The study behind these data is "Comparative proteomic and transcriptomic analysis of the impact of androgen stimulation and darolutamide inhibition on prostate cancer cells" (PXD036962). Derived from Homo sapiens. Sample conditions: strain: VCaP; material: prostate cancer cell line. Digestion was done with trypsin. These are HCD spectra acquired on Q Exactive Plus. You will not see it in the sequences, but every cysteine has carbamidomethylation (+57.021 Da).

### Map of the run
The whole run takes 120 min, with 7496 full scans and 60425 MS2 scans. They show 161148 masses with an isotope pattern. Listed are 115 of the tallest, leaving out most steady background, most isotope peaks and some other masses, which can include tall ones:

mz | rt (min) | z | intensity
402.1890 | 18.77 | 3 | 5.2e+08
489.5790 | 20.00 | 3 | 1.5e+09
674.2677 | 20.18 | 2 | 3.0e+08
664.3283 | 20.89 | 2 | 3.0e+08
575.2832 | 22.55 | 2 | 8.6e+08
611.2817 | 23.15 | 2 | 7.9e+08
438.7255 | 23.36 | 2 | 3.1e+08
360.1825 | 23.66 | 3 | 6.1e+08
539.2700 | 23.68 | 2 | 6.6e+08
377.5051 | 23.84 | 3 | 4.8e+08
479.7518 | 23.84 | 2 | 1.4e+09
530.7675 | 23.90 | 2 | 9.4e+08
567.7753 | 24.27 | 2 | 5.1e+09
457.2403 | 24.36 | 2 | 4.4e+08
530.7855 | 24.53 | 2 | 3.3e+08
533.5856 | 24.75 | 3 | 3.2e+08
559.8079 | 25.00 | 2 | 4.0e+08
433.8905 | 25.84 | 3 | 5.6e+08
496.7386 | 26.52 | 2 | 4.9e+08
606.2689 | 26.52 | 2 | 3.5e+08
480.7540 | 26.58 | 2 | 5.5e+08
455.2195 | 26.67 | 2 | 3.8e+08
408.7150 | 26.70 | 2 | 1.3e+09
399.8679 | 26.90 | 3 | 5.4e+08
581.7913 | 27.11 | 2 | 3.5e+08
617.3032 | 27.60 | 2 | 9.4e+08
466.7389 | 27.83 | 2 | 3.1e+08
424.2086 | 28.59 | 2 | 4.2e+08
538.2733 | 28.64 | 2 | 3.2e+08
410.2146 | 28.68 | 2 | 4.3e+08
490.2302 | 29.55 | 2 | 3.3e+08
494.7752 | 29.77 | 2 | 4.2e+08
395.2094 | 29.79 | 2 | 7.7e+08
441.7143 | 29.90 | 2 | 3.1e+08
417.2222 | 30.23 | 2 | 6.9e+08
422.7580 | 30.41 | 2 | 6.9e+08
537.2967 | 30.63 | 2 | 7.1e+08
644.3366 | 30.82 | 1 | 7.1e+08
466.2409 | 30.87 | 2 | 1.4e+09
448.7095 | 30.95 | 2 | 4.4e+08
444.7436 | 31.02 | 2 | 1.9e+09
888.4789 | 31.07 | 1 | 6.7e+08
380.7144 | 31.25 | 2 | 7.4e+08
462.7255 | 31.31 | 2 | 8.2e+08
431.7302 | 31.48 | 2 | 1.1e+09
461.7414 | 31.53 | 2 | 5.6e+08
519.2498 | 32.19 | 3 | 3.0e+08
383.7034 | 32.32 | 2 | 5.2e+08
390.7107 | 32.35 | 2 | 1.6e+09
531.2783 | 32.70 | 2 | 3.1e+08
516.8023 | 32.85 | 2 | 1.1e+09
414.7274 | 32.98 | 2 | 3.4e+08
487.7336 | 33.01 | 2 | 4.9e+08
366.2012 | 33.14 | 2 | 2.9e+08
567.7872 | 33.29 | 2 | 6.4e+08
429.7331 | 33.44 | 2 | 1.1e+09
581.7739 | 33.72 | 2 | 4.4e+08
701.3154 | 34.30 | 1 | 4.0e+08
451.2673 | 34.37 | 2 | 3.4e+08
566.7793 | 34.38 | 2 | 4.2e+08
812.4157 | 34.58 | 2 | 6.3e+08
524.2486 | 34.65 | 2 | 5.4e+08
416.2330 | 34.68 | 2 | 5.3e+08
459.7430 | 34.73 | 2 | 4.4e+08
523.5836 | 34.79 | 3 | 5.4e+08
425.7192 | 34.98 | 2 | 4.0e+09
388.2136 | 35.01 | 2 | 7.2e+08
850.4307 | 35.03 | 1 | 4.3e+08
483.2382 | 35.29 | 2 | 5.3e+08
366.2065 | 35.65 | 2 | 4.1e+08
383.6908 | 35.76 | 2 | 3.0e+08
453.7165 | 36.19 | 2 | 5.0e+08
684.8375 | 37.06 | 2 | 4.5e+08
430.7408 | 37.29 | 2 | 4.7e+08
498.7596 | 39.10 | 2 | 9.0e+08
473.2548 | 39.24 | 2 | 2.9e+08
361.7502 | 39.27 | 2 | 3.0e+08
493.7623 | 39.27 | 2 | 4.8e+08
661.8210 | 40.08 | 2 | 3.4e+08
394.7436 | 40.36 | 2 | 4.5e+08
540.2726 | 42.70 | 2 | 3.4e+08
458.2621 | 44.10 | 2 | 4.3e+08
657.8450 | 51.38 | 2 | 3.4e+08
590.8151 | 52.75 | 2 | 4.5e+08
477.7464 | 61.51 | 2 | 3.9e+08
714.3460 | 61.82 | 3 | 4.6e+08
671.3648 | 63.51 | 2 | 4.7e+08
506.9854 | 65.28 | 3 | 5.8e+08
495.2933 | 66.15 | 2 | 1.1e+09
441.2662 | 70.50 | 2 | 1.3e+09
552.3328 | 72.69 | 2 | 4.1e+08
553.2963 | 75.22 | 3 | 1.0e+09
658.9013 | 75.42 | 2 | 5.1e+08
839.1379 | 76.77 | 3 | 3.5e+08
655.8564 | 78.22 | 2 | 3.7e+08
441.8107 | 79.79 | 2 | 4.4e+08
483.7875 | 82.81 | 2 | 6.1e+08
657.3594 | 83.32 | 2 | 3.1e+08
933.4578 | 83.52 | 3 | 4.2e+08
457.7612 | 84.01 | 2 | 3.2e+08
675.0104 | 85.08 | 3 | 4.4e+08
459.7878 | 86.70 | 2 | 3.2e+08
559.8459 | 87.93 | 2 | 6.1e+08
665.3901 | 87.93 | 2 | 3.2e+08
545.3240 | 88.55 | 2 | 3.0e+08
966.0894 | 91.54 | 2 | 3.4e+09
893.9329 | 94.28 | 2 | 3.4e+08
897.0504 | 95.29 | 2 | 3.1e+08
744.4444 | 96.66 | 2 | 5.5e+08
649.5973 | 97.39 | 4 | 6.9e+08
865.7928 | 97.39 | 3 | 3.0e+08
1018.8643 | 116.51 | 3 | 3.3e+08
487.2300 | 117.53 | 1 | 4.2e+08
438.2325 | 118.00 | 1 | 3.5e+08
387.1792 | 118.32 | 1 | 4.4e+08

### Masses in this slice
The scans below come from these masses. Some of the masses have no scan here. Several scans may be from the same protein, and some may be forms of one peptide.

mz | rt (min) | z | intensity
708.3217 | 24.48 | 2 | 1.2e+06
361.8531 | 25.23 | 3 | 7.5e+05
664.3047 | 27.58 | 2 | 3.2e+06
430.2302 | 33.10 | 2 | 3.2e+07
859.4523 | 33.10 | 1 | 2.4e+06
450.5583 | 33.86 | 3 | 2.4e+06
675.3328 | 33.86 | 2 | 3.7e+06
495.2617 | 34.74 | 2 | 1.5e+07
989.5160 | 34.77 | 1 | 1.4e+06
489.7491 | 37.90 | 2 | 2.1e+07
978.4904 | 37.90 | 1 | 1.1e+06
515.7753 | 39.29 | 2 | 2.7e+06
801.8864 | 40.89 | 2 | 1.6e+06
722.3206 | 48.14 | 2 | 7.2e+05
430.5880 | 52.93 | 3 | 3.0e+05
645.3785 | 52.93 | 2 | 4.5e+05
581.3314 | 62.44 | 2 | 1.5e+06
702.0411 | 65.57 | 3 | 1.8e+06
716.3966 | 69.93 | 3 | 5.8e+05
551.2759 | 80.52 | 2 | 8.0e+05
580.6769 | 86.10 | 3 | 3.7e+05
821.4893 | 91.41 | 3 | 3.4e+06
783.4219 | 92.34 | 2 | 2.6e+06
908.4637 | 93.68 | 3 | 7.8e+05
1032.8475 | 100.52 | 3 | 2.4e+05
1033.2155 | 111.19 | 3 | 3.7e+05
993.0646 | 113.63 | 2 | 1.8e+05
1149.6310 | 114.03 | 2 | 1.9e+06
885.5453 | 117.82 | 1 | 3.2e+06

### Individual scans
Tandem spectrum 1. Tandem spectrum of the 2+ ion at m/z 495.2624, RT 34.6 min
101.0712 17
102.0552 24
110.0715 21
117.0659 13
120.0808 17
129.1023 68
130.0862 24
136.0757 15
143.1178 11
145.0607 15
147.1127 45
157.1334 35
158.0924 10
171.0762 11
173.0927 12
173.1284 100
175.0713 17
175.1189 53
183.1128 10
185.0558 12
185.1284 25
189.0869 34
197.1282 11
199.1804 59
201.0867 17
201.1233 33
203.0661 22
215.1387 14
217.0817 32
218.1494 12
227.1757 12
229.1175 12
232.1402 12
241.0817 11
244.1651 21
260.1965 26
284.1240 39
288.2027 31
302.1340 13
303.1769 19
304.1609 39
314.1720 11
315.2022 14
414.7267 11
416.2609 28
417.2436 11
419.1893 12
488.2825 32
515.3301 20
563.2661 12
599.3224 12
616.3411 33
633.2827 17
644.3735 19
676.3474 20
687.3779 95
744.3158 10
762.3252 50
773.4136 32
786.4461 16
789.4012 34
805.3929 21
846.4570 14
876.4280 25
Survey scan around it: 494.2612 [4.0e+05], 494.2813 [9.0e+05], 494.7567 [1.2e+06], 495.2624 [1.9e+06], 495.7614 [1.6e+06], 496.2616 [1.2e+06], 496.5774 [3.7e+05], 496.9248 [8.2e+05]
What each peak is:
| m/z | ion |
|---|---|
| 147.1127 | y(1) |
| 218.1494 | y(2) |
| 563.2661 | y(5) |
| 676.3474 | y(6) |
| 805.3929 | y(7) |
| 876.4280 | y(8) |
| 185.1284 | b(2) |
| 314.1720 | b(3) |
| 129.1023 | y(1)-H2O |
| 130.0862 | y(1)-NH3 |
| 201.1233 | y(2)-NH3 |
| 157.1334 | a(2) |
| 102.0552 | immonium E |
ID: IAELDTEAK
Conf.: 95%
Not ruled out: none found

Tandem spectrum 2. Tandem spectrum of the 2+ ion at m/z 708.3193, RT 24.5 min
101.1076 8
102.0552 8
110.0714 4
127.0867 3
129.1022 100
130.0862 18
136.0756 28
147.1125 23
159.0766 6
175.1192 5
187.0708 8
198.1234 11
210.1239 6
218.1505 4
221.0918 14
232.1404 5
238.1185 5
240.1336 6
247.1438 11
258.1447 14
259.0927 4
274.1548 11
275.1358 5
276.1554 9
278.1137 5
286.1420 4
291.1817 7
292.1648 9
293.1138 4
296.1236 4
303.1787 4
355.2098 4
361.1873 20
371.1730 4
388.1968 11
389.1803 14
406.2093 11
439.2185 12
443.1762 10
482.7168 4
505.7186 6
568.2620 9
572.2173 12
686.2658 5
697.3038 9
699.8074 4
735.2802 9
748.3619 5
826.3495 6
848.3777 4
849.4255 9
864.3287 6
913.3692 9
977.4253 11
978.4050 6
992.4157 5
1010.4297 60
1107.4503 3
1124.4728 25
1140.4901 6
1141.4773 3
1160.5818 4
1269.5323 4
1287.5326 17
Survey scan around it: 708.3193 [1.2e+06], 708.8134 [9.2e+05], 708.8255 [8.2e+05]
What each peak is:
| m/z | ion |
|---|---|
| 147.1125 | y(1) |
| 276.1554 | y(2) |
| 439.2185 | y(3) |
| 568.2620 | y(4) |
| 697.3038 | y(5) |
| 826.3495 | y(6) |
| 913.3692 | y(7) |
| 1010.4297 | y(8) |
| 505.7186 | y(8)++ |
| 1124.4728 | y(9) |
| 1287.5326 | y(10) |
| 292.1648 | b(2) |
| 406.2093 | b(3) |
| 848.3777 | b(7) |
| 977.4253 | b(8) |
| 1140.4901 | b(9) |
| 1269.5323 | b(10) |
| 129.1022 | y(1)-H2O |
| 130.0862 | y(1)-NH3 |
| 258.1447 | y(2)-H2O |
| 992.4157 | y(8)-H2O |
| 1107.4503 | y(9)-NH3 |
| 274.1548 | b(2)-H2O |
| 275.1358 | b(2)-NH3 |
| 388.1968 | b(3)-H2O |
| 389.1803 | b(3)-NH3 |
| 101.1076 | a(1) |
| 699.8074 | precursor-NH3++ |
| 259.0927 | EE internal |
| 278.1137 | YN internal |
| 293.1138 | EY internal |
| 443.1762 | PSEE internal |
| 572.2173 | PSEEE internal |
| 735.2802 | PSEEEY internal |
| 102.0552 | immonium E |
| 136.0756 | immonium Y |
ID: KYNPSEEEYEK
Conf.: 99%
Not ruled out: none found

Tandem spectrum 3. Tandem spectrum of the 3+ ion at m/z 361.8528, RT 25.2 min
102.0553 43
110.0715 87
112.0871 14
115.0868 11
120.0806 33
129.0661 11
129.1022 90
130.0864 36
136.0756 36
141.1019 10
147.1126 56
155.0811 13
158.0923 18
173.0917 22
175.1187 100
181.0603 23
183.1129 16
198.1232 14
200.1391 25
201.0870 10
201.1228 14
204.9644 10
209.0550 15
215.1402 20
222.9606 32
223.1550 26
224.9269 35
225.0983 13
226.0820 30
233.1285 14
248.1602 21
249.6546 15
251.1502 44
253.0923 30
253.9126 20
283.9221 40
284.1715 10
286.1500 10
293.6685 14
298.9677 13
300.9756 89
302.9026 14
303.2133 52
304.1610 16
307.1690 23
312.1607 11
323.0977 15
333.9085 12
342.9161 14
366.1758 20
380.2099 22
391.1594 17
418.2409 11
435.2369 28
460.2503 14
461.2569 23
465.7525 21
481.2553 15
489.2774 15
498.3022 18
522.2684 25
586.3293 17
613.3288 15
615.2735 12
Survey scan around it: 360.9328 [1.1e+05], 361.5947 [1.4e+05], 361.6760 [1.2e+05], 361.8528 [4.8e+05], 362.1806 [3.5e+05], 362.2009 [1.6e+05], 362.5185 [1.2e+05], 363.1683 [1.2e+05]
What each peak is:
| m/z | ion |
|---|---|
| 147.1126 | y(1) |
| 248.1602 | y(2) |
| 498.3022 | y(4) |
| 249.6546 | y(4)++ |
| 613.3288 | y(5) |
| 307.1690 | y(5)++ |
| 129.1022 | y(1)-H2O |
| 130.0864 | y(1)-NH3 |
| 226.0820 | b(2)-H2O |
| 102.0553 | a(1) |
| 366.1758 | IDH internal |
| 110.0715 | immonium H |
ID: ENNIDHITK
Conf.: 95%
Not ruled out: none found

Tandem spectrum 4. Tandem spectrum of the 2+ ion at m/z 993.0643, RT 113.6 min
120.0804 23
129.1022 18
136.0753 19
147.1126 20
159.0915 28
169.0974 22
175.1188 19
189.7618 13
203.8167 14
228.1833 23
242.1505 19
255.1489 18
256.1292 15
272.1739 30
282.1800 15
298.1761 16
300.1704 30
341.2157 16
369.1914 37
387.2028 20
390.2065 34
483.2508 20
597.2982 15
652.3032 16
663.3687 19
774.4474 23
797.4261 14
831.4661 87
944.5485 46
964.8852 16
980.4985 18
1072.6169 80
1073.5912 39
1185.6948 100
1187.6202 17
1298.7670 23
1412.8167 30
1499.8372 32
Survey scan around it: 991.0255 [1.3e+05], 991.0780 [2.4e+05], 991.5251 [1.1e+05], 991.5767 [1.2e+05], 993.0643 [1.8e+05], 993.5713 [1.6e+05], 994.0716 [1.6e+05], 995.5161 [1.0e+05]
What each peak is:
| m/z | ion |
|---|---|
| 175.1188 | y(1) |
| 390.2065 | y(4) |
| 774.4474 | y(8) |
| 831.4661 | y(9) |
| 944.5485 | y(10) |
| 1072.6169 | y(11) |
| 1185.6948 | y(12) |
| 1298.7670 | y(13) |
| 1412.8167 | y(14) |
| 1499.8372 | y(15) |
| 300.1704 | b(2) |
| 387.2028 | b(3) |
| 369.1914 | b(3)-H2O |
| 272.1739 | a(2) |
| 242.1505 | IQ internal |
| 341.2157 | NII internal |
| 159.0915 | immonium W |
ID: WLSVSNIIQLGGTIIGSAR
Conf.: 99%
Not ruled out: none found

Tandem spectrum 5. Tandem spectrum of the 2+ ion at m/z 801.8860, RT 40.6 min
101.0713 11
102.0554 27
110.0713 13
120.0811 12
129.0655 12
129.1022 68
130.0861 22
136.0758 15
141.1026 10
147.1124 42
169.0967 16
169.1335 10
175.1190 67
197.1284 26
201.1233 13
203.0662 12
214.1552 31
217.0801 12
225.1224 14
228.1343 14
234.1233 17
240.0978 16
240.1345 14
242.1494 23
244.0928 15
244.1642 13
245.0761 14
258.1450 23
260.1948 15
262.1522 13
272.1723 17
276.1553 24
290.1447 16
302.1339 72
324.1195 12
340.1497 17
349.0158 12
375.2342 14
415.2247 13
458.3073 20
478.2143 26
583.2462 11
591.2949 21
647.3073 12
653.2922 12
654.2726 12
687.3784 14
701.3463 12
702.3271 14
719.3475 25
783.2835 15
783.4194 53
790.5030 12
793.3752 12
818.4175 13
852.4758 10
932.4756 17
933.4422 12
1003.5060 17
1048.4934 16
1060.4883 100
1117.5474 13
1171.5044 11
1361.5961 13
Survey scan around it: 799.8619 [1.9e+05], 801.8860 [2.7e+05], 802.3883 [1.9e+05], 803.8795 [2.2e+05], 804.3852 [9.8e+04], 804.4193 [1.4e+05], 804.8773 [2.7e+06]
What each peak is:
| m/z | ion |
|---|---|
| 147.1124 | y(1) |
| 276.1553 | y(2) |
| 478.2143 | y(4) |
| 591.2949 | y(5) |
| 719.3475 | y(6) |
| 818.4175 | y(7) |
| 932.4756 | y(8) |
| 1003.5060 | y(9) |
| 1117.5474 | y(10) |
| 1361.5961 | y(12) |
| 242.1494 | b(2) |
| 129.1022 | y(1)-H2O |
| 130.0861 | y(1)-NH3 |
| 258.1450 | y(2)-H2O |
| 701.3463 | y(6)-H2O |
| 702.3271 | y(6)-NH3 |
| 225.1224 | b(2)-NH3 |
| 340.1497 | b(3)-NH3 |
| 653.2922 | b(6)-H2O |
| 654.2726 | b(6)-NH3 |
| 101.0713 | a(1) |
| 214.1552 | a(2) |
| 793.3752 | precursor-NH3++ |
| 102.0554 | immonium E |
ID: QLDENANVQLSDEK
Conf.: 99%
Not ruled out: none found

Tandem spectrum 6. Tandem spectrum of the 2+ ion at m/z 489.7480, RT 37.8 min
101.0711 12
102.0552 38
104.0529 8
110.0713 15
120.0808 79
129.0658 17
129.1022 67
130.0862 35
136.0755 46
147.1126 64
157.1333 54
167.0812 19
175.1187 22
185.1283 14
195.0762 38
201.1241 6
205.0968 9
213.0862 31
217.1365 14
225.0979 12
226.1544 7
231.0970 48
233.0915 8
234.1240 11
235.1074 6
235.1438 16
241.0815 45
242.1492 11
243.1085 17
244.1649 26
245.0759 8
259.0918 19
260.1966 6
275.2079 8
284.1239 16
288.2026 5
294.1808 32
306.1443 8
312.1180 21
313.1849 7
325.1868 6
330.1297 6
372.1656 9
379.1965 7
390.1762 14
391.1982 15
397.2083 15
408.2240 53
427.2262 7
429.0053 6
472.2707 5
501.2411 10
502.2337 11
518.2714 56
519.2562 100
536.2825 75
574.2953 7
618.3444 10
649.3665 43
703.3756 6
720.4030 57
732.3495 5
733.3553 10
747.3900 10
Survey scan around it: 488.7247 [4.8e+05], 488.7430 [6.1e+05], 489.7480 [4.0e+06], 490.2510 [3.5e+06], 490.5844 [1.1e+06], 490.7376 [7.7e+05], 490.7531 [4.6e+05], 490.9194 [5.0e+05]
What each peak is:
| m/z | ion |
|---|---|
| 147.1126 | y(1) |
| 294.1808 | y(2) |
| 408.2240 | y(3) |
| 536.2825 | y(4) |
| 649.3665 | y(5) |
| 325.1868 | y(5)++ |
| 720.4030 | y(6) |
| 259.0918 | b(2) |
| 330.1297 | b(3) |
| 129.1022 | y(1)-H2O |
| 130.0862 | y(1)-NH3 |
| 391.1982 | y(3)-NH3 |
| 518.2714 | y(4)-H2O |
| 519.2562 | y(4)-NH3 |
| 703.3756 | y(6)-NH3 |
| 241.0815 | b(2)-H2O |
| 312.1180 | b(3)-H2O |
| 102.0552 | a(1) |
| 231.0970 | a(2) |
| 157.1333 | AI-CO internal |
| 185.1283 | AI internal |
| 242.1492 | IQ internal |
| 243.1085 | QN internal |
| 313.1849 | AIQ internal |
| 390.1762 | QNF internal |
| 427.2262 | AIQN internal |
| 101.0711 | immonium Q |
| 120.0808 | immonium F |
ID: EEAIQNFK
Conf.: 99%
Not ruled out: none found

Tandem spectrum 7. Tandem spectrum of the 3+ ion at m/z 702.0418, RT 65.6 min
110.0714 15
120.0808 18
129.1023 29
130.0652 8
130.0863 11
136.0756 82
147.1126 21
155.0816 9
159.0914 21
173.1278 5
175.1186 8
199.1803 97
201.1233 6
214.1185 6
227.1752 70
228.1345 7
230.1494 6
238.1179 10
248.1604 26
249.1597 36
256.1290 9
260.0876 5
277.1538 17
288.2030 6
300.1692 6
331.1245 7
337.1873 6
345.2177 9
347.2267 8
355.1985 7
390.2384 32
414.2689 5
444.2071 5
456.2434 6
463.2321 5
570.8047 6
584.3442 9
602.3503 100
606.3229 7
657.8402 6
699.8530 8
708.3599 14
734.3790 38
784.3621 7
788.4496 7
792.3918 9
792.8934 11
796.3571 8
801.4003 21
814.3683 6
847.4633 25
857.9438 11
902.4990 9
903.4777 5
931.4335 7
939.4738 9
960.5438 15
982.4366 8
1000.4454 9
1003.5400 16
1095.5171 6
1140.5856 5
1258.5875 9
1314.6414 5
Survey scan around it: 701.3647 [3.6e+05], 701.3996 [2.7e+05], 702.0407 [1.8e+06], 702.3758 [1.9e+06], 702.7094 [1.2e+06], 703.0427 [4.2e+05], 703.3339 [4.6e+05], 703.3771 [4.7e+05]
What each peak is:
| m/z | ion |
|---|---|
| 147.1126 | y(1) |
| 248.1604 | y(2) |
| 347.2267 | y(3) |
| 602.3503 | y(6) |
| 788.4496 | y(8) |
| 902.4990 | y(9) |
| 1003.5400 | y(10) |
| 570.8047 | y(11)++ |
| 657.8402 | y(13)++ |
| 708.3599 | y(14)++ |
| 801.4003 | y(15)++ |
| 857.9438 | y(16)++ |
| 939.4738 | y(17)++ |
| 227.1752 | b(2) |
| 390.2384 | b(3) |
| 129.1023 | y(1)-H2O |
| 130.0863 | y(1)-NH3 |
| 230.1494 | y(2)-H2O |
| 584.3442 | y(6)-H2O |
| 699.8530 | y(14)-NH3++ |
| 792.3918 | y(15)-H2O++ |
| 792.8934 | y(15)-NH3++ |
| 199.1803 | a(2) |
| 155.0816 | PG internal |
| 173.1278 | TV-CO internal |
| 201.1233 | TV internal |
| 238.1179 | PGT-H2O internal |
| 249.1597 | LY-CO internal |
| 256.1290 | PGT internal |
| 277.1538 | LY internal |
| 300.1692 | LW internal |
| 355.1985 | VPGT internal |
| 456.2434 | PGTVT internal |
| 463.2321 | YLW internal |
| 110.0714 | immonium H |
| 136.0756 | immonium Y |
| 159.0914 | immonium W |
ID: LLYLWTSSHTNSVPGTVTK
Conf.: 99%
Not ruled out: none found

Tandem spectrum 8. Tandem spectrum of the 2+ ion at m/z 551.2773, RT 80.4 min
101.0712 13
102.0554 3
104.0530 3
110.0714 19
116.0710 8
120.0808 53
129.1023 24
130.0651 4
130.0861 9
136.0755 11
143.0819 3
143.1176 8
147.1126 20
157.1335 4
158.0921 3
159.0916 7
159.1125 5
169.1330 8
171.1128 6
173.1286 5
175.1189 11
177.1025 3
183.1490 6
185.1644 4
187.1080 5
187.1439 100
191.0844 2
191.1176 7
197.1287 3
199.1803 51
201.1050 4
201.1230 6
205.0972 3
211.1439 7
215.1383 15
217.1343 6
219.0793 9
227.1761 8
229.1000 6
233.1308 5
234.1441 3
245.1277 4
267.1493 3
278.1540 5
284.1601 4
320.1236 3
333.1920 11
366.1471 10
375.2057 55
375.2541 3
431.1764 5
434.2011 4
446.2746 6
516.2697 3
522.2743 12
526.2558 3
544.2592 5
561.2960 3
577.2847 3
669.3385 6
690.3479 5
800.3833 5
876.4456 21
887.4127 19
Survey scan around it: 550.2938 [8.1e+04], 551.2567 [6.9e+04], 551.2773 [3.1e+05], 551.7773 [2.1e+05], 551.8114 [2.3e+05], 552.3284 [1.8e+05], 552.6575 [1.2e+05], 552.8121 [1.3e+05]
What each peak is:
| m/z | ion |
|---|---|
| 147.1126 | y(1) |
| 278.1540 | y(2) |
| 375.2057 | y(3) |
| 522.2743 | y(4) |
| 669.3385 | y(5) |
| 800.3833 | y(6) |
| 887.4127 | y(7) |
| 215.1383 | b(2) |
| 129.1023 | y(1)-H2O |
| 130.0861 | y(1)-NH3 |
| 197.1287 | b(2)-H2O |
| 284.1601 | b(3)-H2O |
| 187.1439 | a(2) |
| 173.1286 | LS-CO internal |
| 191.0844 | SM-CO internal |
| 201.1050 | PM-CO internal |
| 201.1230 | LS internal |
| 217.1343 | FP-CO internal |
| 219.0793 | SM internal |
| 229.1000 | PM internal |
| 245.1277 | FP internal |
| 366.1471 | SMF internal |
| 104.0530 | immonium M |
| 120.0808 | immonium F |
ID: TLSMFFPMK
Conf.: 99%
Not ruled out: none found

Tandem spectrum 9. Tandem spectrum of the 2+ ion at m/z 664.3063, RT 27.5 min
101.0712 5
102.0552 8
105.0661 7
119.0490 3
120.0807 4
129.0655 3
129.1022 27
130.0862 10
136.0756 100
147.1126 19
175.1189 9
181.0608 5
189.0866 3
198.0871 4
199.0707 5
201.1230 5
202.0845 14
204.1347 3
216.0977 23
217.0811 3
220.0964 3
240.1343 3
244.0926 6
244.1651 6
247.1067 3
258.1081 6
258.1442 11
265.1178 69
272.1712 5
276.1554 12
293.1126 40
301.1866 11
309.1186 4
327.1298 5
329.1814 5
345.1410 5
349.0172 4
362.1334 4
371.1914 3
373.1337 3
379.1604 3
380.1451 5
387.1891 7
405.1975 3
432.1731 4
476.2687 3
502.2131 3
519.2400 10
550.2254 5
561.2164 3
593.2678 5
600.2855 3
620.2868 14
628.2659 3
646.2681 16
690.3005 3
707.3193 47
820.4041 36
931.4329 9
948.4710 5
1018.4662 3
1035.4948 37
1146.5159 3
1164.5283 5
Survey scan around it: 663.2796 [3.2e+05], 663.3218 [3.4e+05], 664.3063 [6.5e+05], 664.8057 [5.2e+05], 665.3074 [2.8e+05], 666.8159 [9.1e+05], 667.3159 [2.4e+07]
What each peak is:
| m/z | ion |
|---|---|
| 147.1126 | y(1) |
| 276.1554 | y(2) |
| 405.1975 | y(3) |
| 519.2400 | y(4) |
| 620.2868 | y(5) |
| 707.3193 | y(6) |
| 820.4041 | y(7) |
| 948.4710 | y(8) |
| 1035.4948 | y(9) |
| 1164.5283 | y(10) |
| 293.1126 | b(2) |
| 380.1451 | b(3) |
| 129.1022 | y(1)-H2O |
| 130.0862 | y(1)-NH3 |
| 258.1442 | y(2)-H2O |
| 387.1891 | y(3)-H2O |
| 502.2131 | y(4)-NH3 |
| 931.4329 | y(8)-NH3 |
| 1018.4662 | y(9)-NH3 |
| 1146.5159 | y(10)-H2O |
| 362.1334 | b(3)-H2O |
| 265.1178 | a(2) |
| 189.0866 | ST internal |
| 198.0871 | SQ-H2O internal |
| 199.0707 | ES-H2O internal |
| 201.1230 | LS internal |
| 216.0977 | SQ internal |
| 217.0811 | ES internal |
| 244.0926 | NE internal |
| 327.1298 | ESQ-H2O internal |
| 329.1814 | SQL internal |
| 345.1410 | ESQ internal |
| 373.1337 | NEE internal |
| 432.1731 | STNE internal |
| 101.0712 | immonium Q |
| 102.0552 | immonium E |
| 136.0756 | immonium Y |
ID: YESQLSTNEEK
Conf.: 99%
Not ruled out: none found

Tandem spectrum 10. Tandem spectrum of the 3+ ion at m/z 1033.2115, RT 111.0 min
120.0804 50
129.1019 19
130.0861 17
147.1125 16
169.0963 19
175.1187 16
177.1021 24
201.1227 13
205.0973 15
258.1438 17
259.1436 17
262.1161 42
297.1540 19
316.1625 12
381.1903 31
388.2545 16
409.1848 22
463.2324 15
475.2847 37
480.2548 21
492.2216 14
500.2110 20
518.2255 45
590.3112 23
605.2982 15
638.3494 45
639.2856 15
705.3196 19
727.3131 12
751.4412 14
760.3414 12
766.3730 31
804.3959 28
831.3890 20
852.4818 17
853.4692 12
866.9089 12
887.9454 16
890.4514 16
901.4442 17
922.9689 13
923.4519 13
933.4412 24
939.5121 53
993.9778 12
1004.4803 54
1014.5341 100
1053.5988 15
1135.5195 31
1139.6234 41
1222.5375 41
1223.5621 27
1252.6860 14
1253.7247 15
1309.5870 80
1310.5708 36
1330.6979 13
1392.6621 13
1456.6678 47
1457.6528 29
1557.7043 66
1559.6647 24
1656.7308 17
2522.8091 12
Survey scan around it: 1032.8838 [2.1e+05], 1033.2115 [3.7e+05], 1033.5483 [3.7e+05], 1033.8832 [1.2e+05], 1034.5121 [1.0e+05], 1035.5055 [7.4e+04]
What each peak is:
| m/z | ion |
|---|---|
| 147.1125 | y(1) |
| 388.2545 | y(3) |
| 475.2847 | y(4) |
| 638.3494 | y(5) |
| 751.4412 | y(6) |
| 852.4818 | y(7) |
| 939.5121 | y(8) |
| 1139.6234 | y(10) |
| 605.2982 | b(6) |
| 901.4442 | b(9) |
| 1014.5341 | b(10) |
| 766.3730 | b(15)++ |
| 922.9689 | b(18)++ |
| 129.1019 | y(1)-H2O |
| 130.0861 | y(1)-NH3 |
| 258.1438 | y(2)-NH3 |
| 297.1540 | PQA internal |
| 316.1625 | PAF internal |
| 518.2255 | PAFSD internal |
| 120.0804 | immonium F |
ID: LHAGPEPQALPAFSDLEALSLSTLYSLQK selected as M+1
Conf.: 75%
Not ruled out: none found

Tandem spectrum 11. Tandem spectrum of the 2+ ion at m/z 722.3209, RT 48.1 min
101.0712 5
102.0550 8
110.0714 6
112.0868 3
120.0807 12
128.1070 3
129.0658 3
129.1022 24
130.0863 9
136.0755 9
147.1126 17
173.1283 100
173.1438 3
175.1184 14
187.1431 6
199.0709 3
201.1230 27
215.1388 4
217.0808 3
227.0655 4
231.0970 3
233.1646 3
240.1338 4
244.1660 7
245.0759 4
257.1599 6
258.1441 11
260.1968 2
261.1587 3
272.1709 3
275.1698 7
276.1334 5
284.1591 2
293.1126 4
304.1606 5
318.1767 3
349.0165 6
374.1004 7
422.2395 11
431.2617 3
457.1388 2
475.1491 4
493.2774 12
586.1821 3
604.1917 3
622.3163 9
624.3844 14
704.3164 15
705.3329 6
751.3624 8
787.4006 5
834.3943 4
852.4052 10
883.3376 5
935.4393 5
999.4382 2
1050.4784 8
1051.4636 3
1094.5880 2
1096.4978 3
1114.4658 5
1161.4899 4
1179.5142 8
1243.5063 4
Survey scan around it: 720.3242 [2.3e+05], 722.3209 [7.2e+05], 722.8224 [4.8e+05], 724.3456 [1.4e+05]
What each peak is:
| m/z | ion |
|---|---|
| 147.1126 | y(1) |
| 275.1698 | y(2) |
| 422.2395 | y(3) |
| 493.2774 | y(4) |
| 622.3163 | y(5) |
| 751.3624 | y(6) |
| 852.4052 | y(7) |
| 999.4382 | y(8) |
| 1114.4658 | y(9) |
| 1243.5063 | y(10) |
| 201.1230 | b(2) |
| 129.1022 | y(1)-H2O |
| 130.0863 | y(1)-NH3 |
| 257.1599 | y(2)-H2O |
| 258.1441 | y(2)-NH3 |
| 834.3943 | y(7)-H2O |
| 935.4393 | y(8)-CH4SO |
| 1179.5142 | y(10)-CH4SO |
| 173.1283 | a(2) |
| 217.0808 | ED-CO internal |
| 227.0655 | ED-H2O internal |
| 231.0970 | TE internal |
| 245.0759 | ED internal |
| 276.1334 | FQ internal |
| 101.0712 | immonium Q |
| 102.0550 | immonium E |
| 120.0807 | immonium F |
ID: SIEDM[Oxidation]TEEAFQK
Conf.: 99%
Not ruled out: none found

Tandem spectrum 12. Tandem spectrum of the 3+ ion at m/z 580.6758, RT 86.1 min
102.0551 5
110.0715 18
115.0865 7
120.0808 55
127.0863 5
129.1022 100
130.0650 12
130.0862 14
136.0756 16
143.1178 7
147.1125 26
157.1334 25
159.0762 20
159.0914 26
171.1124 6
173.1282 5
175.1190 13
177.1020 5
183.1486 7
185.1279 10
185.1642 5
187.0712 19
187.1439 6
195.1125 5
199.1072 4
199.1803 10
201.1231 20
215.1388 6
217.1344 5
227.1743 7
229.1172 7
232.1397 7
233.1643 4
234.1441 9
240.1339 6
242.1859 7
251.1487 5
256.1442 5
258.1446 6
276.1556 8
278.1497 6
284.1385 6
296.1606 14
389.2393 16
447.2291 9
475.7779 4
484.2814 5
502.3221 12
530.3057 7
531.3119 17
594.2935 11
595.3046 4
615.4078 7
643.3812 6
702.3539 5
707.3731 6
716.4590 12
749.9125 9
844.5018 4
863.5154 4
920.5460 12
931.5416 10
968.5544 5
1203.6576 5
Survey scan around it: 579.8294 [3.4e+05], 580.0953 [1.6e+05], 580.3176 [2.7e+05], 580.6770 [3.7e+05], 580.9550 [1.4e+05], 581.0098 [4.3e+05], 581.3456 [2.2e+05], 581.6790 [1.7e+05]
What each peak is:
| m/z | ion |
|---|---|
| 147.1125 | y(1) |
| 276.1556 | y(2) |
| 389.2393 | y(3) |
| 502.3221 | y(4) |
| 615.4078 | y(5) |
| 716.4590 | y(6) |
| 863.5154 | y(7) |
| 920.5460 | y(8) |
| 1203.6576 | y(10) |
| 749.9125 | y(13)++ |
| 242.1859 | b(2) |
| 129.1022 | y(1)-H2O |
| 130.0862 | y(1)-NH3 |
| 258.1446 | y(2)-H2O |
| 278.1497 | PPT-H2O internal |
| 296.1606 | PPT internal |
| 102.0551 | immonium E |
| 120.0808 | immonium F |
| 159.0914 | immonium W |
ID: LKPPTPWGFTLILEK
Conf.: 99%
Not ruled out: none found

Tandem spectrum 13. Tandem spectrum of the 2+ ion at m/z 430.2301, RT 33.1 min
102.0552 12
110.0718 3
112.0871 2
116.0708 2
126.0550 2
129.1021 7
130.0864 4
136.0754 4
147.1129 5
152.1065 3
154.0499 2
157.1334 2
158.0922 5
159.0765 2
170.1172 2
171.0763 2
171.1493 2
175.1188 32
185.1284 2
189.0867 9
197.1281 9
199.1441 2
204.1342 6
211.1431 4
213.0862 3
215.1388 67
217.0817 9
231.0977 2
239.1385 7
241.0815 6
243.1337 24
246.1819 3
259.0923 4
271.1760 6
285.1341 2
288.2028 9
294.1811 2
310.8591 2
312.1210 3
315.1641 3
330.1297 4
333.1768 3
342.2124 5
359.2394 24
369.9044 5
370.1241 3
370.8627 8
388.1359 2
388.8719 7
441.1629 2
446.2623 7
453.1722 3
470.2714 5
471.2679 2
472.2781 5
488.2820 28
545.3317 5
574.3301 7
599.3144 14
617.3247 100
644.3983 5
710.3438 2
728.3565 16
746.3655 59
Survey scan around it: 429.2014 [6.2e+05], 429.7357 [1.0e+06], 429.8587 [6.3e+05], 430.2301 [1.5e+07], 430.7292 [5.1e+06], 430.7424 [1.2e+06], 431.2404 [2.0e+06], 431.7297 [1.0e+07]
What each peak is:
| m/z | ion |
|---|---|
| 175.1188 | y(1) |
| 288.2028 | y(2) |
| 359.2394 | y(3) |
| 488.2820 | y(4) |
| 617.3247 | y(5) |
| 746.3655 | y(6) |
| 243.1337 | b(2) |
| 158.0922 | y(1)-NH3 |
| 271.1760 | y(2)-NH3 |
| 342.2124 | y(3)-NH3 |
| 470.2714 | y(4)-H2O |
| 599.3144 | y(5)-H2O |
| 728.3565 | y(6)-H2O |
| 215.1388 | a(2) |
| 157.1334 | AL-CO internal |
| 185.1284 | AL internal |
| 231.0977 | EE-CO internal |
| 241.0815 | EE-H2O internal |
| 259.0923 | EE internal |
| 312.1210 | EEA-H2O internal |
| 330.1297 | EEA internal |
| 370.1241 | EEE-H2O internal |
| 388.1359 | EEE internal |
| 102.0552 | immonium E |
| 112.0871 | immonium R-NH3 |
ID: LEEEALR
Conf.: 99%
Not ruled out: none found

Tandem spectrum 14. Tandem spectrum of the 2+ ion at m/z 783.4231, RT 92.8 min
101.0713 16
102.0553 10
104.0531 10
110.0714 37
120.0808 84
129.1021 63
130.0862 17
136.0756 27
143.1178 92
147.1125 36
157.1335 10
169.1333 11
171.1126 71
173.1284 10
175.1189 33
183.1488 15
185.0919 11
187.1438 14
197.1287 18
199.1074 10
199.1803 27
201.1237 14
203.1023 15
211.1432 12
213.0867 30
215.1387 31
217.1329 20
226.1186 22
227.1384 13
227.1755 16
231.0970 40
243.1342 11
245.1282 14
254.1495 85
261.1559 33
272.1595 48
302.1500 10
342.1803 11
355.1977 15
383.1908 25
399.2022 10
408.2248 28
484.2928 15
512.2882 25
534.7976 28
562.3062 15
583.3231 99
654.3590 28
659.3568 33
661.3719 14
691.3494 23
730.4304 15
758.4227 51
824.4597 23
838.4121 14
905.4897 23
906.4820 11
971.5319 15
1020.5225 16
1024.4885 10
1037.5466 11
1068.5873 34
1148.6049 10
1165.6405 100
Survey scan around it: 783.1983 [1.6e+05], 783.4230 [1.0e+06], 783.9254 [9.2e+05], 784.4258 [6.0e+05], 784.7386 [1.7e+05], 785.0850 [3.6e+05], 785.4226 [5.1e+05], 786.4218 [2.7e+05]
What each peak is:
| m/z | ion |
|---|---|
| 147.1125 | y(1) |
| 261.1559 | y(2) |
| 408.2248 | y(3) |
| 654.3590 | y(5) |
| 824.4597 | y(7) |
| 971.5319 | y(8) |
| 1068.5873 | y(9) |
| 534.7976 | y(9)++ |
| 1165.6405 | y(10) |
| 583.3231 | y(10)++ |
| 171.1126 | b(2) |
| 272.1595 | b(3) |
| 129.1021 | y(1)-H2O |
| 130.0862 | y(1)-NH3 |
| 1148.6049 | y(10)-NH3 |
| 254.1495 | b(3)-H2O |
| 383.1908 | b(4)-H2O |
| 143.1178 | a(2) |
| 187.1438 | IT-CO internal |
| 197.1287 | IT-H2O internal |
| 203.1023 | TE-CO internal |
| 213.0867 | TE-H2O internal |
| 215.1387 | IT internal |
| 217.1329 | PF-CO internal |
| 231.0970 | TE internal |
| 245.1282 | PF internal |
| 302.1500 | PFG internal |
| 342.1803 | PPF internal |
| 399.2022 | PPFG internal |
| 512.2882 | PPFGI internal |
| 659.3568 | PPFGIF internal |
| 661.3719 | PFGIFV internal |
| 102.0553 | immonium E |
| 120.0808 | immonium F |
ID: GITEPPFGIFVFNK
Conf.: 98%
Not ruled out: none found

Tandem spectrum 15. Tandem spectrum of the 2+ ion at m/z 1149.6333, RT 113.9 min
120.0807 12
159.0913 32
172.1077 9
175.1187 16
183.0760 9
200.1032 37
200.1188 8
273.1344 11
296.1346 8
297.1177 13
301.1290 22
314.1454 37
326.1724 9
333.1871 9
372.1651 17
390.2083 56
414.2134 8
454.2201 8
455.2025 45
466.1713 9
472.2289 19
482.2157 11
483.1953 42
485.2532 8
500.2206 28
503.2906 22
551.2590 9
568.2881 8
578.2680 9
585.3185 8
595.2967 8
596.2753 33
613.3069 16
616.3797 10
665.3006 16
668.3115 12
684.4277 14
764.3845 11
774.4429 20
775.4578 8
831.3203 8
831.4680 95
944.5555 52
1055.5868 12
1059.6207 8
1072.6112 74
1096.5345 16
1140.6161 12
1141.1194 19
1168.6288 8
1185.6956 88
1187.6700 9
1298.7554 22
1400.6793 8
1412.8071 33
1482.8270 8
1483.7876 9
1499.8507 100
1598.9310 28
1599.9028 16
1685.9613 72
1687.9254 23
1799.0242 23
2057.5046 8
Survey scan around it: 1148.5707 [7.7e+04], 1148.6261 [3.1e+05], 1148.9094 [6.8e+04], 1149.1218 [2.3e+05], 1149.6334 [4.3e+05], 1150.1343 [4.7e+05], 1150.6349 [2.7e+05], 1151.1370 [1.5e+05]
Against scan 4, this peptide measures about 313.14 Da heavier. Shared peaks include that scan's y(8), y(9), y(10), y(11), y(12), y(13), y(14) and y(15). Moved by the same mass: scan 4's b(2) to 613.3069 (b(5) here).
What each peak is:
| m/z | ion |
|---|---|
| 175.1187 | y(1) |
| 333.1871 | y(3) |
| 390.2083 | y(4) |
| 503.2906 | y(5) |
| 616.3797 | y(6) |
| 774.4429 | y(8) |
| 831.4680 | y(9) |
| 944.5555 | y(10) |
| 1072.6112 | y(11) |
| 1185.6956 | y(12) |
| 1298.7554 | y(13) |
| 1412.8071 | y(14) |
| 1499.8507 | y(15) |
| 1598.9310 | y(16) |
| 1685.9613 | y(17) |
| 1799.0242 | y(18) |
| 200.1032 | b(2) |
| 314.1454 | b(3) |
| 500.2206 | b(4) |
| 613.3069 | b(5) |
| 1055.5868 | y(11)-NH3 |
| 1482.8270 | y(15)-NH3 |
| 183.0760 | b(2)-NH3 |
| 296.1346 | b(3)-H2O |
| 297.1177 | b(3)-NH3 |
| 482.2157 | b(4)-H2O |
| 483.1953 | b(4)-NH3 |
| 595.2967 | b(5)-H2O |
| 596.2753 | b(5)-NH3 |
| 1096.5345 | b(10)-NH3 |
| 172.1077 | a(2) |
| 472.2289 | a(4) |
| 1140.6161 | precursor-H2O++ |
| 1141.1194 | precursor-NH3++ |
| 273.1344 | NW-CO internal |
| 301.1290 | NW internal |
| 372.1651 | ANW internal |
| 414.2134 | NWL internal |
| 485.2532 | ANWL internal |
| 159.0913 | immonium W |
ID: QANWLSVSNIIQLGGTIIGSAR
Conf.: 99%
Not ruled out: none found

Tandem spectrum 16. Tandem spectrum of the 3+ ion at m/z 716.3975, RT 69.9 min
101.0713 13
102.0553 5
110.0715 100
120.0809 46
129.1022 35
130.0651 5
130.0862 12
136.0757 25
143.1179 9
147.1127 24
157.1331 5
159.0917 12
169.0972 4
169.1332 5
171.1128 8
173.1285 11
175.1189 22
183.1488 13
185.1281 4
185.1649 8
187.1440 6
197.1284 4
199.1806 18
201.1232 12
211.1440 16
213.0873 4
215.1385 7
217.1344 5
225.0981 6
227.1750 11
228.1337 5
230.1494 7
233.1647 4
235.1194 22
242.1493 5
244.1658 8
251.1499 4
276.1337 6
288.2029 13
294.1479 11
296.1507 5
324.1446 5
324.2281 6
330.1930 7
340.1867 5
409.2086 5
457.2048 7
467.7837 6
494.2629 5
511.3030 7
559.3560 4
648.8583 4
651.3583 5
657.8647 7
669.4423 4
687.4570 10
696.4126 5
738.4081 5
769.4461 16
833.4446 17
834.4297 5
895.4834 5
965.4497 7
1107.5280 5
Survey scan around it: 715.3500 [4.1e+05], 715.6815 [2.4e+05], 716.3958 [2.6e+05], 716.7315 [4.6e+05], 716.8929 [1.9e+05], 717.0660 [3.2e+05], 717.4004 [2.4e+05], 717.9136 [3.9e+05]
What each peak is:
| m/z | ion |
|---|---|
| 147.1127 | y(1) |
| 294.1479 | y(2) |
| 494.2629 | y(4) |
| 833.4446 | y(7) |
| 235.1194 | b(2) |
| 687.4570 | b(6) |
| 657.8647 | b(11)++ |
| 129.1022 | y(1)-H2O |
| 130.0862 | y(1)-NH3 |
| 230.1494 | y(2)-CH4SO |
| 769.4461 | y(7)-CH4SO |
| 330.1930 | b(3)-H2O |
| 669.4423 | b(6)-H2O |
| 467.7837 | b(8)-H2O++ |
| 511.3030 | b(9)-H2O++ |
| 648.8583 | b(11)-H2O++ |
| 173.1285 | SI-CO internal |
| 183.1488 | PL-CO internal |
| 199.1806 | LL-CO internal |
| 201.1232 | SI internal |
| 211.1440 | PL internal |
| 227.1750 | LL internal |
| 251.1499 | LH internal |
| 276.1337 | FQ internal |
| 324.2281 | PLL internal |
| 340.1867 | PLE internal |
| 101.0713 | immonium Q |
| 102.0553 | immonium E |
| 110.0715 | immonium H |
| 120.0809 | immonium F |
ID: HPLLLLHQSFQPLESIM[Oxidation]K
Conf.: 90%
Not ruled out: none found

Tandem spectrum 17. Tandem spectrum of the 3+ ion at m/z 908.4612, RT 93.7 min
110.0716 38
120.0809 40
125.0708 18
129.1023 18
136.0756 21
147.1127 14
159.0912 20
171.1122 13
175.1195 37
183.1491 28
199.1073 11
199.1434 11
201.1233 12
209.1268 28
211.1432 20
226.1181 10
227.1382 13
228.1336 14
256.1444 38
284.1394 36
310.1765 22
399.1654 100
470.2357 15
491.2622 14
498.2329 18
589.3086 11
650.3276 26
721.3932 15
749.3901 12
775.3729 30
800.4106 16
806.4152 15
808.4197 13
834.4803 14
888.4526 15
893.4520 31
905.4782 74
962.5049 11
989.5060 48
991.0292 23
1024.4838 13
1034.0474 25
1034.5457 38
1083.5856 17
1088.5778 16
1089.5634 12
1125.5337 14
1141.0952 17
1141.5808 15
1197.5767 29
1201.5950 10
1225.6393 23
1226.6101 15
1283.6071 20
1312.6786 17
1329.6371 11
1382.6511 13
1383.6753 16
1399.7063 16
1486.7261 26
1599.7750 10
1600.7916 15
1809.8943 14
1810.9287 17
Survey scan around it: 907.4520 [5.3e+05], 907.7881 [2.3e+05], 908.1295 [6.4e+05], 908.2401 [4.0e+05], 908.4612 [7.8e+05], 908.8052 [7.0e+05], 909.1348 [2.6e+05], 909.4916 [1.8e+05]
What each peak is: none
ID: no confident match

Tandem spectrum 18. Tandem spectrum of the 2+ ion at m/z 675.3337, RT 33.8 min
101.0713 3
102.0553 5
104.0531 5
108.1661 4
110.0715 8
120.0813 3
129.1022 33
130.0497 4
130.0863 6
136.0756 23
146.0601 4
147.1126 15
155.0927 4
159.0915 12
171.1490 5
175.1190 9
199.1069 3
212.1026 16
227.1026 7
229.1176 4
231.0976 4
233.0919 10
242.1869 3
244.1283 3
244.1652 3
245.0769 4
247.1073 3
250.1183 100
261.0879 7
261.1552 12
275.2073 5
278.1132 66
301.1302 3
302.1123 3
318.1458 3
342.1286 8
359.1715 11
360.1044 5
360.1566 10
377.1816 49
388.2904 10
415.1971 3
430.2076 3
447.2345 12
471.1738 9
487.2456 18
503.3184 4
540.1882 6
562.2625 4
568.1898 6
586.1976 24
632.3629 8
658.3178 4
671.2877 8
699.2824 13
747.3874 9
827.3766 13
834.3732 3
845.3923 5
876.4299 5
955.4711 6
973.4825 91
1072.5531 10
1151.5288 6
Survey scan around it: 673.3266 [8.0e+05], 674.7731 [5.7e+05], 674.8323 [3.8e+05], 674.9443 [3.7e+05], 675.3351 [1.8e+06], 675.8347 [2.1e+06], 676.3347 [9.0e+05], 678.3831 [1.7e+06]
What each peak is:
| m/z | ion |
|---|---|
| 147.1126 | y(1) |
| 275.2073 | y(2) |
| 388.2904 | y(3) |
| 503.3184 | y(4) |
| 632.3629 | y(5) |
| 747.3874 | y(6) |
| 876.4299 | y(7) |
| 973.4825 | y(8) |
| 487.2456 | y(8)++ |
| 1072.5531 | y(9) |
| 278.1132 | b(2) |
| 377.1816 | b(3) |
| 129.1022 | y(1)-H2O |
| 130.0863 | y(1)-NH3 |
| 430.2076 | y(7)-NH3++ |
| 955.4711 | y(8)-H2O |
| 261.0879 | b(2)-NH3 |
| 359.1715 | b(3)-H2O |
| 360.1566 | b(3)-NH3 |
| 250.1183 | a(2) |
| 199.1069 | PE-CO internal |
| 227.1026 | PE internal |
| 229.1176 | DL internal |
| 242.1869 | LK internal |
| 245.0769 | ED internal |
| 342.1286 | PED internal |
| 360.1044 | DED internal |
| 471.1738 | PEDE internal |
| 586.1976 | PEDED internal |
| 699.2824 | PEDEDL internal |
| 102.0553 | immonium E |
| 136.0756 | immonium Y |
ID: NYVPEDEDLKK
Conf.: 99%
Not ruled out: none found

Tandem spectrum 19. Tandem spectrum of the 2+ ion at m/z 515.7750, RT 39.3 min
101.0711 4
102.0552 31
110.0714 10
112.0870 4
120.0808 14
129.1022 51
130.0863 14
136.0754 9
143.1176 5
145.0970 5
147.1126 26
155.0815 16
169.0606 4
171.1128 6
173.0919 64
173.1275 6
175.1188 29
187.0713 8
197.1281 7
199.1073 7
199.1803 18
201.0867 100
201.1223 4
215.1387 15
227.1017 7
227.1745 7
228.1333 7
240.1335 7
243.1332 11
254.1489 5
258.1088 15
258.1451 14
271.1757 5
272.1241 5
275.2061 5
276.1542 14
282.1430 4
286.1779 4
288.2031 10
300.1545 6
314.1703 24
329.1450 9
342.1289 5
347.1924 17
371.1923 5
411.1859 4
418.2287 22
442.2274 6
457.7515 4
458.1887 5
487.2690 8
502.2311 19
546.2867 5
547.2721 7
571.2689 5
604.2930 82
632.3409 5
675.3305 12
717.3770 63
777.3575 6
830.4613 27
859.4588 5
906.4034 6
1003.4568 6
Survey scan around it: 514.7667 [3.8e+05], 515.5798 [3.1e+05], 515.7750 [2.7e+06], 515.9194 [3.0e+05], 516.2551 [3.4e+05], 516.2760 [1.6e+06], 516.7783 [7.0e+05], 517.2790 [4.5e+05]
What each peak is:
| m/z | ion |
|---|---|
| 147.1126 | y(1) |
| 276.1542 | y(2) |
| 347.1924 | y(3) |
| 418.2287 | y(4) |
| 547.2721 | y(5) |
| 604.2930 | y(6) |
| 717.3770 | y(7) |
| 830.4613 | y(8) |
| 201.0867 | b(2) |
| 314.1703 | b(3) |
| 129.1022 | y(1)-H2O |
| 130.0863 | y(1)-NH3 |
| 258.1451 | y(2)-H2O |
| 173.0919 | a(2) |
| 286.1779 | a(3) |
| 143.1176 | LG-CO internal |
| 171.1128 | LG internal |
| 199.1803 | IL-CO internal |
| 215.1387 | EI-CO internal |
| 227.1745 | IL internal |
| 243.1332 | EI internal |
| 258.1088 | GEA internal |
| 272.1241 | EAA internal |
| 329.1450 | GEAA internal |
| 371.1923 | LGEA internal |
| 102.0552 | immonium E |
ID: AEILGEAAEK
Conf.: 99%
Not ruled out: none found
Probable second peptide in the scan: EGLELPEDEEEKK, charge 3, m/z 515.58; its peaks: b(2) 187.0713, y(2) 275.2061, b(3) 300.1545, y(6) 777.3575, y(7) 906.4034, y(8) 1003.4568

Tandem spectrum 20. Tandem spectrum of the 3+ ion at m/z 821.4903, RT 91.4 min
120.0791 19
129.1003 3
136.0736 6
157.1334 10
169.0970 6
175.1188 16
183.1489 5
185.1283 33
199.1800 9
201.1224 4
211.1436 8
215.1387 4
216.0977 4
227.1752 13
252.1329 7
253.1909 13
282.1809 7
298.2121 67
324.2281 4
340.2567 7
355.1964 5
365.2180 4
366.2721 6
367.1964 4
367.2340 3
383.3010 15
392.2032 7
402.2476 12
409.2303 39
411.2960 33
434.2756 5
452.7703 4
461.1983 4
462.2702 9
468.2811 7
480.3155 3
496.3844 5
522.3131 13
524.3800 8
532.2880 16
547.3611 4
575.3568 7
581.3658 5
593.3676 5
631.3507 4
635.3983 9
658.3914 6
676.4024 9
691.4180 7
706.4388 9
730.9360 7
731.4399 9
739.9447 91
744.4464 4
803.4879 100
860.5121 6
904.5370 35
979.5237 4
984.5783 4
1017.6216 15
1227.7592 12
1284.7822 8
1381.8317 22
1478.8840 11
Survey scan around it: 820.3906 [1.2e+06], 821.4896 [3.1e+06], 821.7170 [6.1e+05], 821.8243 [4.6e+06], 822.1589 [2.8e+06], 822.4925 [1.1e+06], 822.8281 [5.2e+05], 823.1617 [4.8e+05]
What each peak is:
| m/z | ion |
|---|---|
| 175.1188 | y(1) |
| 409.2303 | y(3) |
| 522.3131 | y(4) |
| 635.3983 | y(5) |
| 706.4388 | y(6) |
| 803.4879 | y(7) |
| 402.2476 | y(7)++ |
| 904.5370 | y(8) |
| 452.7703 | y(8)++ |
| 1017.6216 | y(9) |
| 1227.7592 | y(11) |
| 1284.7822 | y(12) |
| 1381.8317 | y(13) |
| 691.4180 | y(13)++ |
| 1478.8840 | y(14) |
| 739.9447 | y(14)++ |
| 185.1283 | b(2) |
| 298.2121 | b(3) |
| 411.2960 | b(4) |
| 524.3800 | b(5) |
| 984.5783 | b(10) |
| 392.2032 | y(3)-NH3 |
| 730.9360 | y(14)-H2O++ |
| 157.1334 | a(2) |
| 383.3010 | a(4) |
| 496.3844 | a(5) |
| 169.0970 | PA internal |
| 183.1489 | PL-CO internal |
| 199.1800 | LL-CO internal |
| 201.1224 | LS internal |
| 211.1436 | PL internal |
| 215.1387 | LT internal |
| 227.1752 | LL internal |
| 252.1329 | PPG internal |
| 282.1809 | PAL internal |
| 324.2281 | PLL internal |
| 340.2567 | LLL internal |
| 365.2180 | PGPL internal |
| 462.2702 | PPGPL internal |
| 575.3568 | PPGPLL internal |
| 593.3676 | PLLTPA internal |
| 731.4399 | y(14)-H2O++ 13C |
ID: LALLLSTANSPPGPLLTPALLPHR
Conf.: 99%
Not ruled out: none found

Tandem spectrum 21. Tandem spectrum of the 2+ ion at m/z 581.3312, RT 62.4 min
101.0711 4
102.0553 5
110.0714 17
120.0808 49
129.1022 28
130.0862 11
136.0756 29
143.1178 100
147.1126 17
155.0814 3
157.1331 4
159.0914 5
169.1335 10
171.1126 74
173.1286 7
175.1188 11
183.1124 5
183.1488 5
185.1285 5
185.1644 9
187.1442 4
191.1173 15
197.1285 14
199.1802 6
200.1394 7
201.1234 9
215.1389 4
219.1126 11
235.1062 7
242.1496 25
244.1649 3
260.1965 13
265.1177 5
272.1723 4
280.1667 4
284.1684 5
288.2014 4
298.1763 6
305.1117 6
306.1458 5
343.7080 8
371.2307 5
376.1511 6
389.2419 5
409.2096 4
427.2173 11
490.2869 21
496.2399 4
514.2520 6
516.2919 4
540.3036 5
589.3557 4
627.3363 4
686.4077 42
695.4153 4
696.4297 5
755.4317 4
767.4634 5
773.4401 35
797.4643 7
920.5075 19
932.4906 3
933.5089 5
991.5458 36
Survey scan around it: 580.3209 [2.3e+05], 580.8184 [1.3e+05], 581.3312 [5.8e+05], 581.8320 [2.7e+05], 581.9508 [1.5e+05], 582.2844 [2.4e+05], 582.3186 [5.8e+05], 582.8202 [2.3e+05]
What each peak is:
| m/z | ion |
|---|---|
| 147.1126 | y(1) |
| 260.1965 | y(2) |
| 389.2419 | y(3) |
| 490.2869 | y(4) |
| 589.3557 | y(5) |
| 686.4077 | y(6) |
| 343.7080 | y(6)++ |
| 773.4401 | y(7) |
| 920.5075 | y(8) |
| 991.5458 | y(9) |
| 171.1126 | b(2) |
| 242.1496 | b(3) |
| 129.1022 | y(1)-H2O |
| 130.0862 | y(1)-NH3 |
| 371.2307 | y(3)-H2O |
| 755.4317 | y(7)-H2O |
| 143.1178 | a(2) |
| 169.1335 | PV-CO internal |
| 173.1286 | VT-CO internal |
| 183.1124 | VT-H2O internal |
| 191.1173 | AF-CO internal |
| 197.1285 | PV internal |
| 201.1234 | VT internal |
| 219.1126 | AF internal |
| 235.1062 | FS internal |
| 280.1667 | PVT-H2O internal |
| 298.1763 | PVT internal |
| 306.1458 | AFS internal |
| 427.2173 | PVTE internal |
| 540.3036 | PVTEL internal |
| 102.0553 | immonium E |
| 120.0808 | immonium F |
ID: AVAFSPVTELK
Conf.: 99%
Not ruled out: none found

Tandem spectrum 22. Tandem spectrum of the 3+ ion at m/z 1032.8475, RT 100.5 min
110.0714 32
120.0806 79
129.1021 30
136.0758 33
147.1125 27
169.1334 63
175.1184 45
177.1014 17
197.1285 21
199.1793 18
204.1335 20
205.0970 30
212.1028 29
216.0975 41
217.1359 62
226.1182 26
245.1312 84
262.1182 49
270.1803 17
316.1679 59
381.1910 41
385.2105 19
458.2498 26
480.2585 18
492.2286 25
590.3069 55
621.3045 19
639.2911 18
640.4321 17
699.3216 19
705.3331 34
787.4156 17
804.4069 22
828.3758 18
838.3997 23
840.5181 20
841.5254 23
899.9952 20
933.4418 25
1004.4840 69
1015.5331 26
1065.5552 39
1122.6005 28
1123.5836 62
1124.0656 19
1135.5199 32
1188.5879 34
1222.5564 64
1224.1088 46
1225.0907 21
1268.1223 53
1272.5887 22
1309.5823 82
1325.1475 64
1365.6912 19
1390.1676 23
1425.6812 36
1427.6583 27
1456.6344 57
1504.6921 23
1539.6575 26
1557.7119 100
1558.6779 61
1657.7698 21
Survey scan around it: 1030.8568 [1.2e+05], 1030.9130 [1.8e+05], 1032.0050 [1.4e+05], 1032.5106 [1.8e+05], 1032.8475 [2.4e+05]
What each peak is:
| m/z | ion |
|---|---|
| 175.1184 | y(1) |
| 458.2498 | y(3) |
| 840.5181 | y(6) |
| 899.9952 | y(15)++ |
| 1065.5552 | y(18)++ |
| 1188.5879 | y(20)++ |
| 1224.1088 | y(21)++ |
| 1390.1676 | y(24)++ |
| 1425.6812 | y(25)++ |
| 245.1312 | b(2) |
| 316.1679 | b(3) |
| 1504.6921 | b(14)-H2O |
| 217.1359 | a(2) |
| 262.1182 | GGF internal |
| 120.0806 | immonium F |
| 841.5254 | y(6) 13C |
ID: IMAMNSAMDTTELLGGFEQVDLIRPWR selected as M+2
Conf.: 90%
Not ruled out: none found

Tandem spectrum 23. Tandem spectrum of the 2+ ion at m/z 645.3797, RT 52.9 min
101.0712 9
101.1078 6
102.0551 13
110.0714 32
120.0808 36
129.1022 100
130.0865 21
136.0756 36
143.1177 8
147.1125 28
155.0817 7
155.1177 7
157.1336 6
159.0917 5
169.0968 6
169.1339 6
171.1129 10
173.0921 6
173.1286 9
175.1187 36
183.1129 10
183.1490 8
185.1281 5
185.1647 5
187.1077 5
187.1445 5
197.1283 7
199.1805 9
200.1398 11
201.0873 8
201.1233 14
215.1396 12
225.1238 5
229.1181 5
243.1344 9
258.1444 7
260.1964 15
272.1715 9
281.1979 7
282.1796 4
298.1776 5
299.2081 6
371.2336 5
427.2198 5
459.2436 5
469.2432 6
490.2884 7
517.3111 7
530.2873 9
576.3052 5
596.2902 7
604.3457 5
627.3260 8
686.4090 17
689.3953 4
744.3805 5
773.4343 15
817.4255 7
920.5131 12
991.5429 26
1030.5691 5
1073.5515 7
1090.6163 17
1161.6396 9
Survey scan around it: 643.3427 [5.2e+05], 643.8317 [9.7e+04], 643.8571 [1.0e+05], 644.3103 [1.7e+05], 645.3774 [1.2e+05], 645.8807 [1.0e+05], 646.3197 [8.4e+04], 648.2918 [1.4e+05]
Compared with scan 21, this peptide measures about 128.10 Da heavier. Recurring here: that scan's y(1), y(2), y(4), y(6), y(7), y(8) and y(9). Moved by the same mass: scan 21's b(2) to 299.2081 (b(3) here).
What each peak is:
| m/z | ion |
|---|---|
| 147.1125 | y(1) |
| 260.1964 | y(2) |
| 490.2884 | y(4) |
| 686.4090 | y(6) |
| 773.4343 | y(7) |
| 920.5131 | y(8) |
| 991.5429 | y(9) |
| 1090.6163 | y(10) |
| 1161.6396 | y(11) |
| 200.1398 | b(2) |
| 299.2081 | b(3) |
| 517.3111 | b(5) |
| 604.3457 | b(6) |
| 1030.5691 | b(10) |
| 129.1022 | y(1)-H2O |
| 130.0865 | y(1)-NH3 |
| 371.2336 | y(3)-H2O |
| 183.1129 | b(2)-NH3 |
| 281.1979 | b(3)-H2O |
| 282.1796 | b(3)-NH3 |
| 101.1078 | a(1) |
| 298.1776 | PVT internal |
| 427.2198 | PVTE internal |
| 102.0551 | immonium E |
| 120.0808 | immonium F |
ID: KAVAFSPVTELK
Conf.: 99%
Not ruled out: none found

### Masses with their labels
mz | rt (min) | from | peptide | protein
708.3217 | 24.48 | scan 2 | KYNPSEEEYEK | PIK3C2A
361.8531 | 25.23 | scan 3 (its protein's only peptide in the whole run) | ENNIDHITK | ACBD6 (rests on one peptide)
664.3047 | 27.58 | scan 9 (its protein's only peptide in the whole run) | YESQLSTNEEK | SLC39A6 (rests on one peptide)
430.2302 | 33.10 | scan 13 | LEEEALR | CCDC12
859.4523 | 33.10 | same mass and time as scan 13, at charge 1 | LEEEALR | CCDC12
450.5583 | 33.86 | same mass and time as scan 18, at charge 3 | NYVPEDEDLKK | CCDC12
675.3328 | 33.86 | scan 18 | NYVPEDEDLKK | CCDC12
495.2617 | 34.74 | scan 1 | IAELDTEAK | CHD6
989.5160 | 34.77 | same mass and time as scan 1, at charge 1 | IAELDTEAK | CHD6
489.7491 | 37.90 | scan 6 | EEAIQNFK | TCERG1
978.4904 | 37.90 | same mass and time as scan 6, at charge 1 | EEAIQNFK | TCERG1
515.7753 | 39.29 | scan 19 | AEILGEAAEK | CHD6
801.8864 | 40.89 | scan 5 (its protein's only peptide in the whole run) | QLDENANVQLSDEK | CYP1A1 (rests on one peptide)
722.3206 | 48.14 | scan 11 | SIEDM[Oxidation]TEEAFQK | IDE
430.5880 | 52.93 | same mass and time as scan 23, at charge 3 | KAVAFSPVTELK | PFKL
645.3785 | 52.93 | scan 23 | KAVAFSPVTELK | PFKL
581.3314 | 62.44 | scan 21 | AVAFSPVTELK | PFKL
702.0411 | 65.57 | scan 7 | LLYLWTSSHTNSVPGTVTK | PIK3C2A
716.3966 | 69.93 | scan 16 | HPLLLLHQSFQPLESIM[Oxidation]K | MDN1
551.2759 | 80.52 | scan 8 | TLSMFFPMK | ARAP3
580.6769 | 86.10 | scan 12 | LKPPTPWGFTLILEK | ARAP3
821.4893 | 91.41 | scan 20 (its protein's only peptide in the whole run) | LALLLSTANSPPGPLLTPALLPHR | VEZT (rests on one peptide)
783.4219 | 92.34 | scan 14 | GITEPPFGIFVFNK | DSG2
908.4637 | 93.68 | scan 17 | no label | -
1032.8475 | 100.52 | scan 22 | IMAMNSAMDTTELLGGFEQVDLIRPWR selected as M+2 | MDN1
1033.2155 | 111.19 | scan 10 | LHAGPEPQALPAFSDLEALSLSTLYSLQK selected as M+1 (uncertain) | UNK, if the peptide is right
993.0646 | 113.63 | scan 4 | WLSVSNIIQLGGTIIGSAR | PFKL
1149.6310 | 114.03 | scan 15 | QANWLSVSNIIQLGGTIIGSAR | PFKL
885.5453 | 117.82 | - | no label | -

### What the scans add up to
- Scans 1 and 19: 2 peptides of Chromodomain-helicase-DNA-binding protein 6 (CHD6, Q8TD26). These scans cover residues 1029-1037 and 1241-1250 of its 2715 residues.
- Scans 2 and 7: 2 peptides of Phosphatidylinositol 4-phosphate 3-kinase C2 domain-containing subunit alpha (PIK3C2A, O00443). These scans cover residues 808-826 and 1217-1227 of its 1686 residues.
- Scans 4, 15, 21 and 23: 4 peptides of ATP-dependent 6-phosphofructokinase, liver type (PFKL, P17858). These scans cover residues 67-88 and 715-726 of its 780 residues.
- Scans 8 and 12: 2 peptides of Arf-GAP with Rho-GAP domain, ANK repeat and PH domain-containing protein 3 (ARAP3, Q8WWN8). These scans cover residues 1286-1300 and 1378-1386 of its 1544 residues.
- Scans 13 and 18: 2 peptides of Coiled-coil domain-containing protein 12 (CCDC12, Q8WUD4). These scans cover residues 11-17 and 61-71 of its 166 residues.
- Scans 16 and 22: 2 peptides of Midasin (MDN1, Q9NU22). These scans cover residues 2037-2054 and 2089-2115 of its 5596 residues.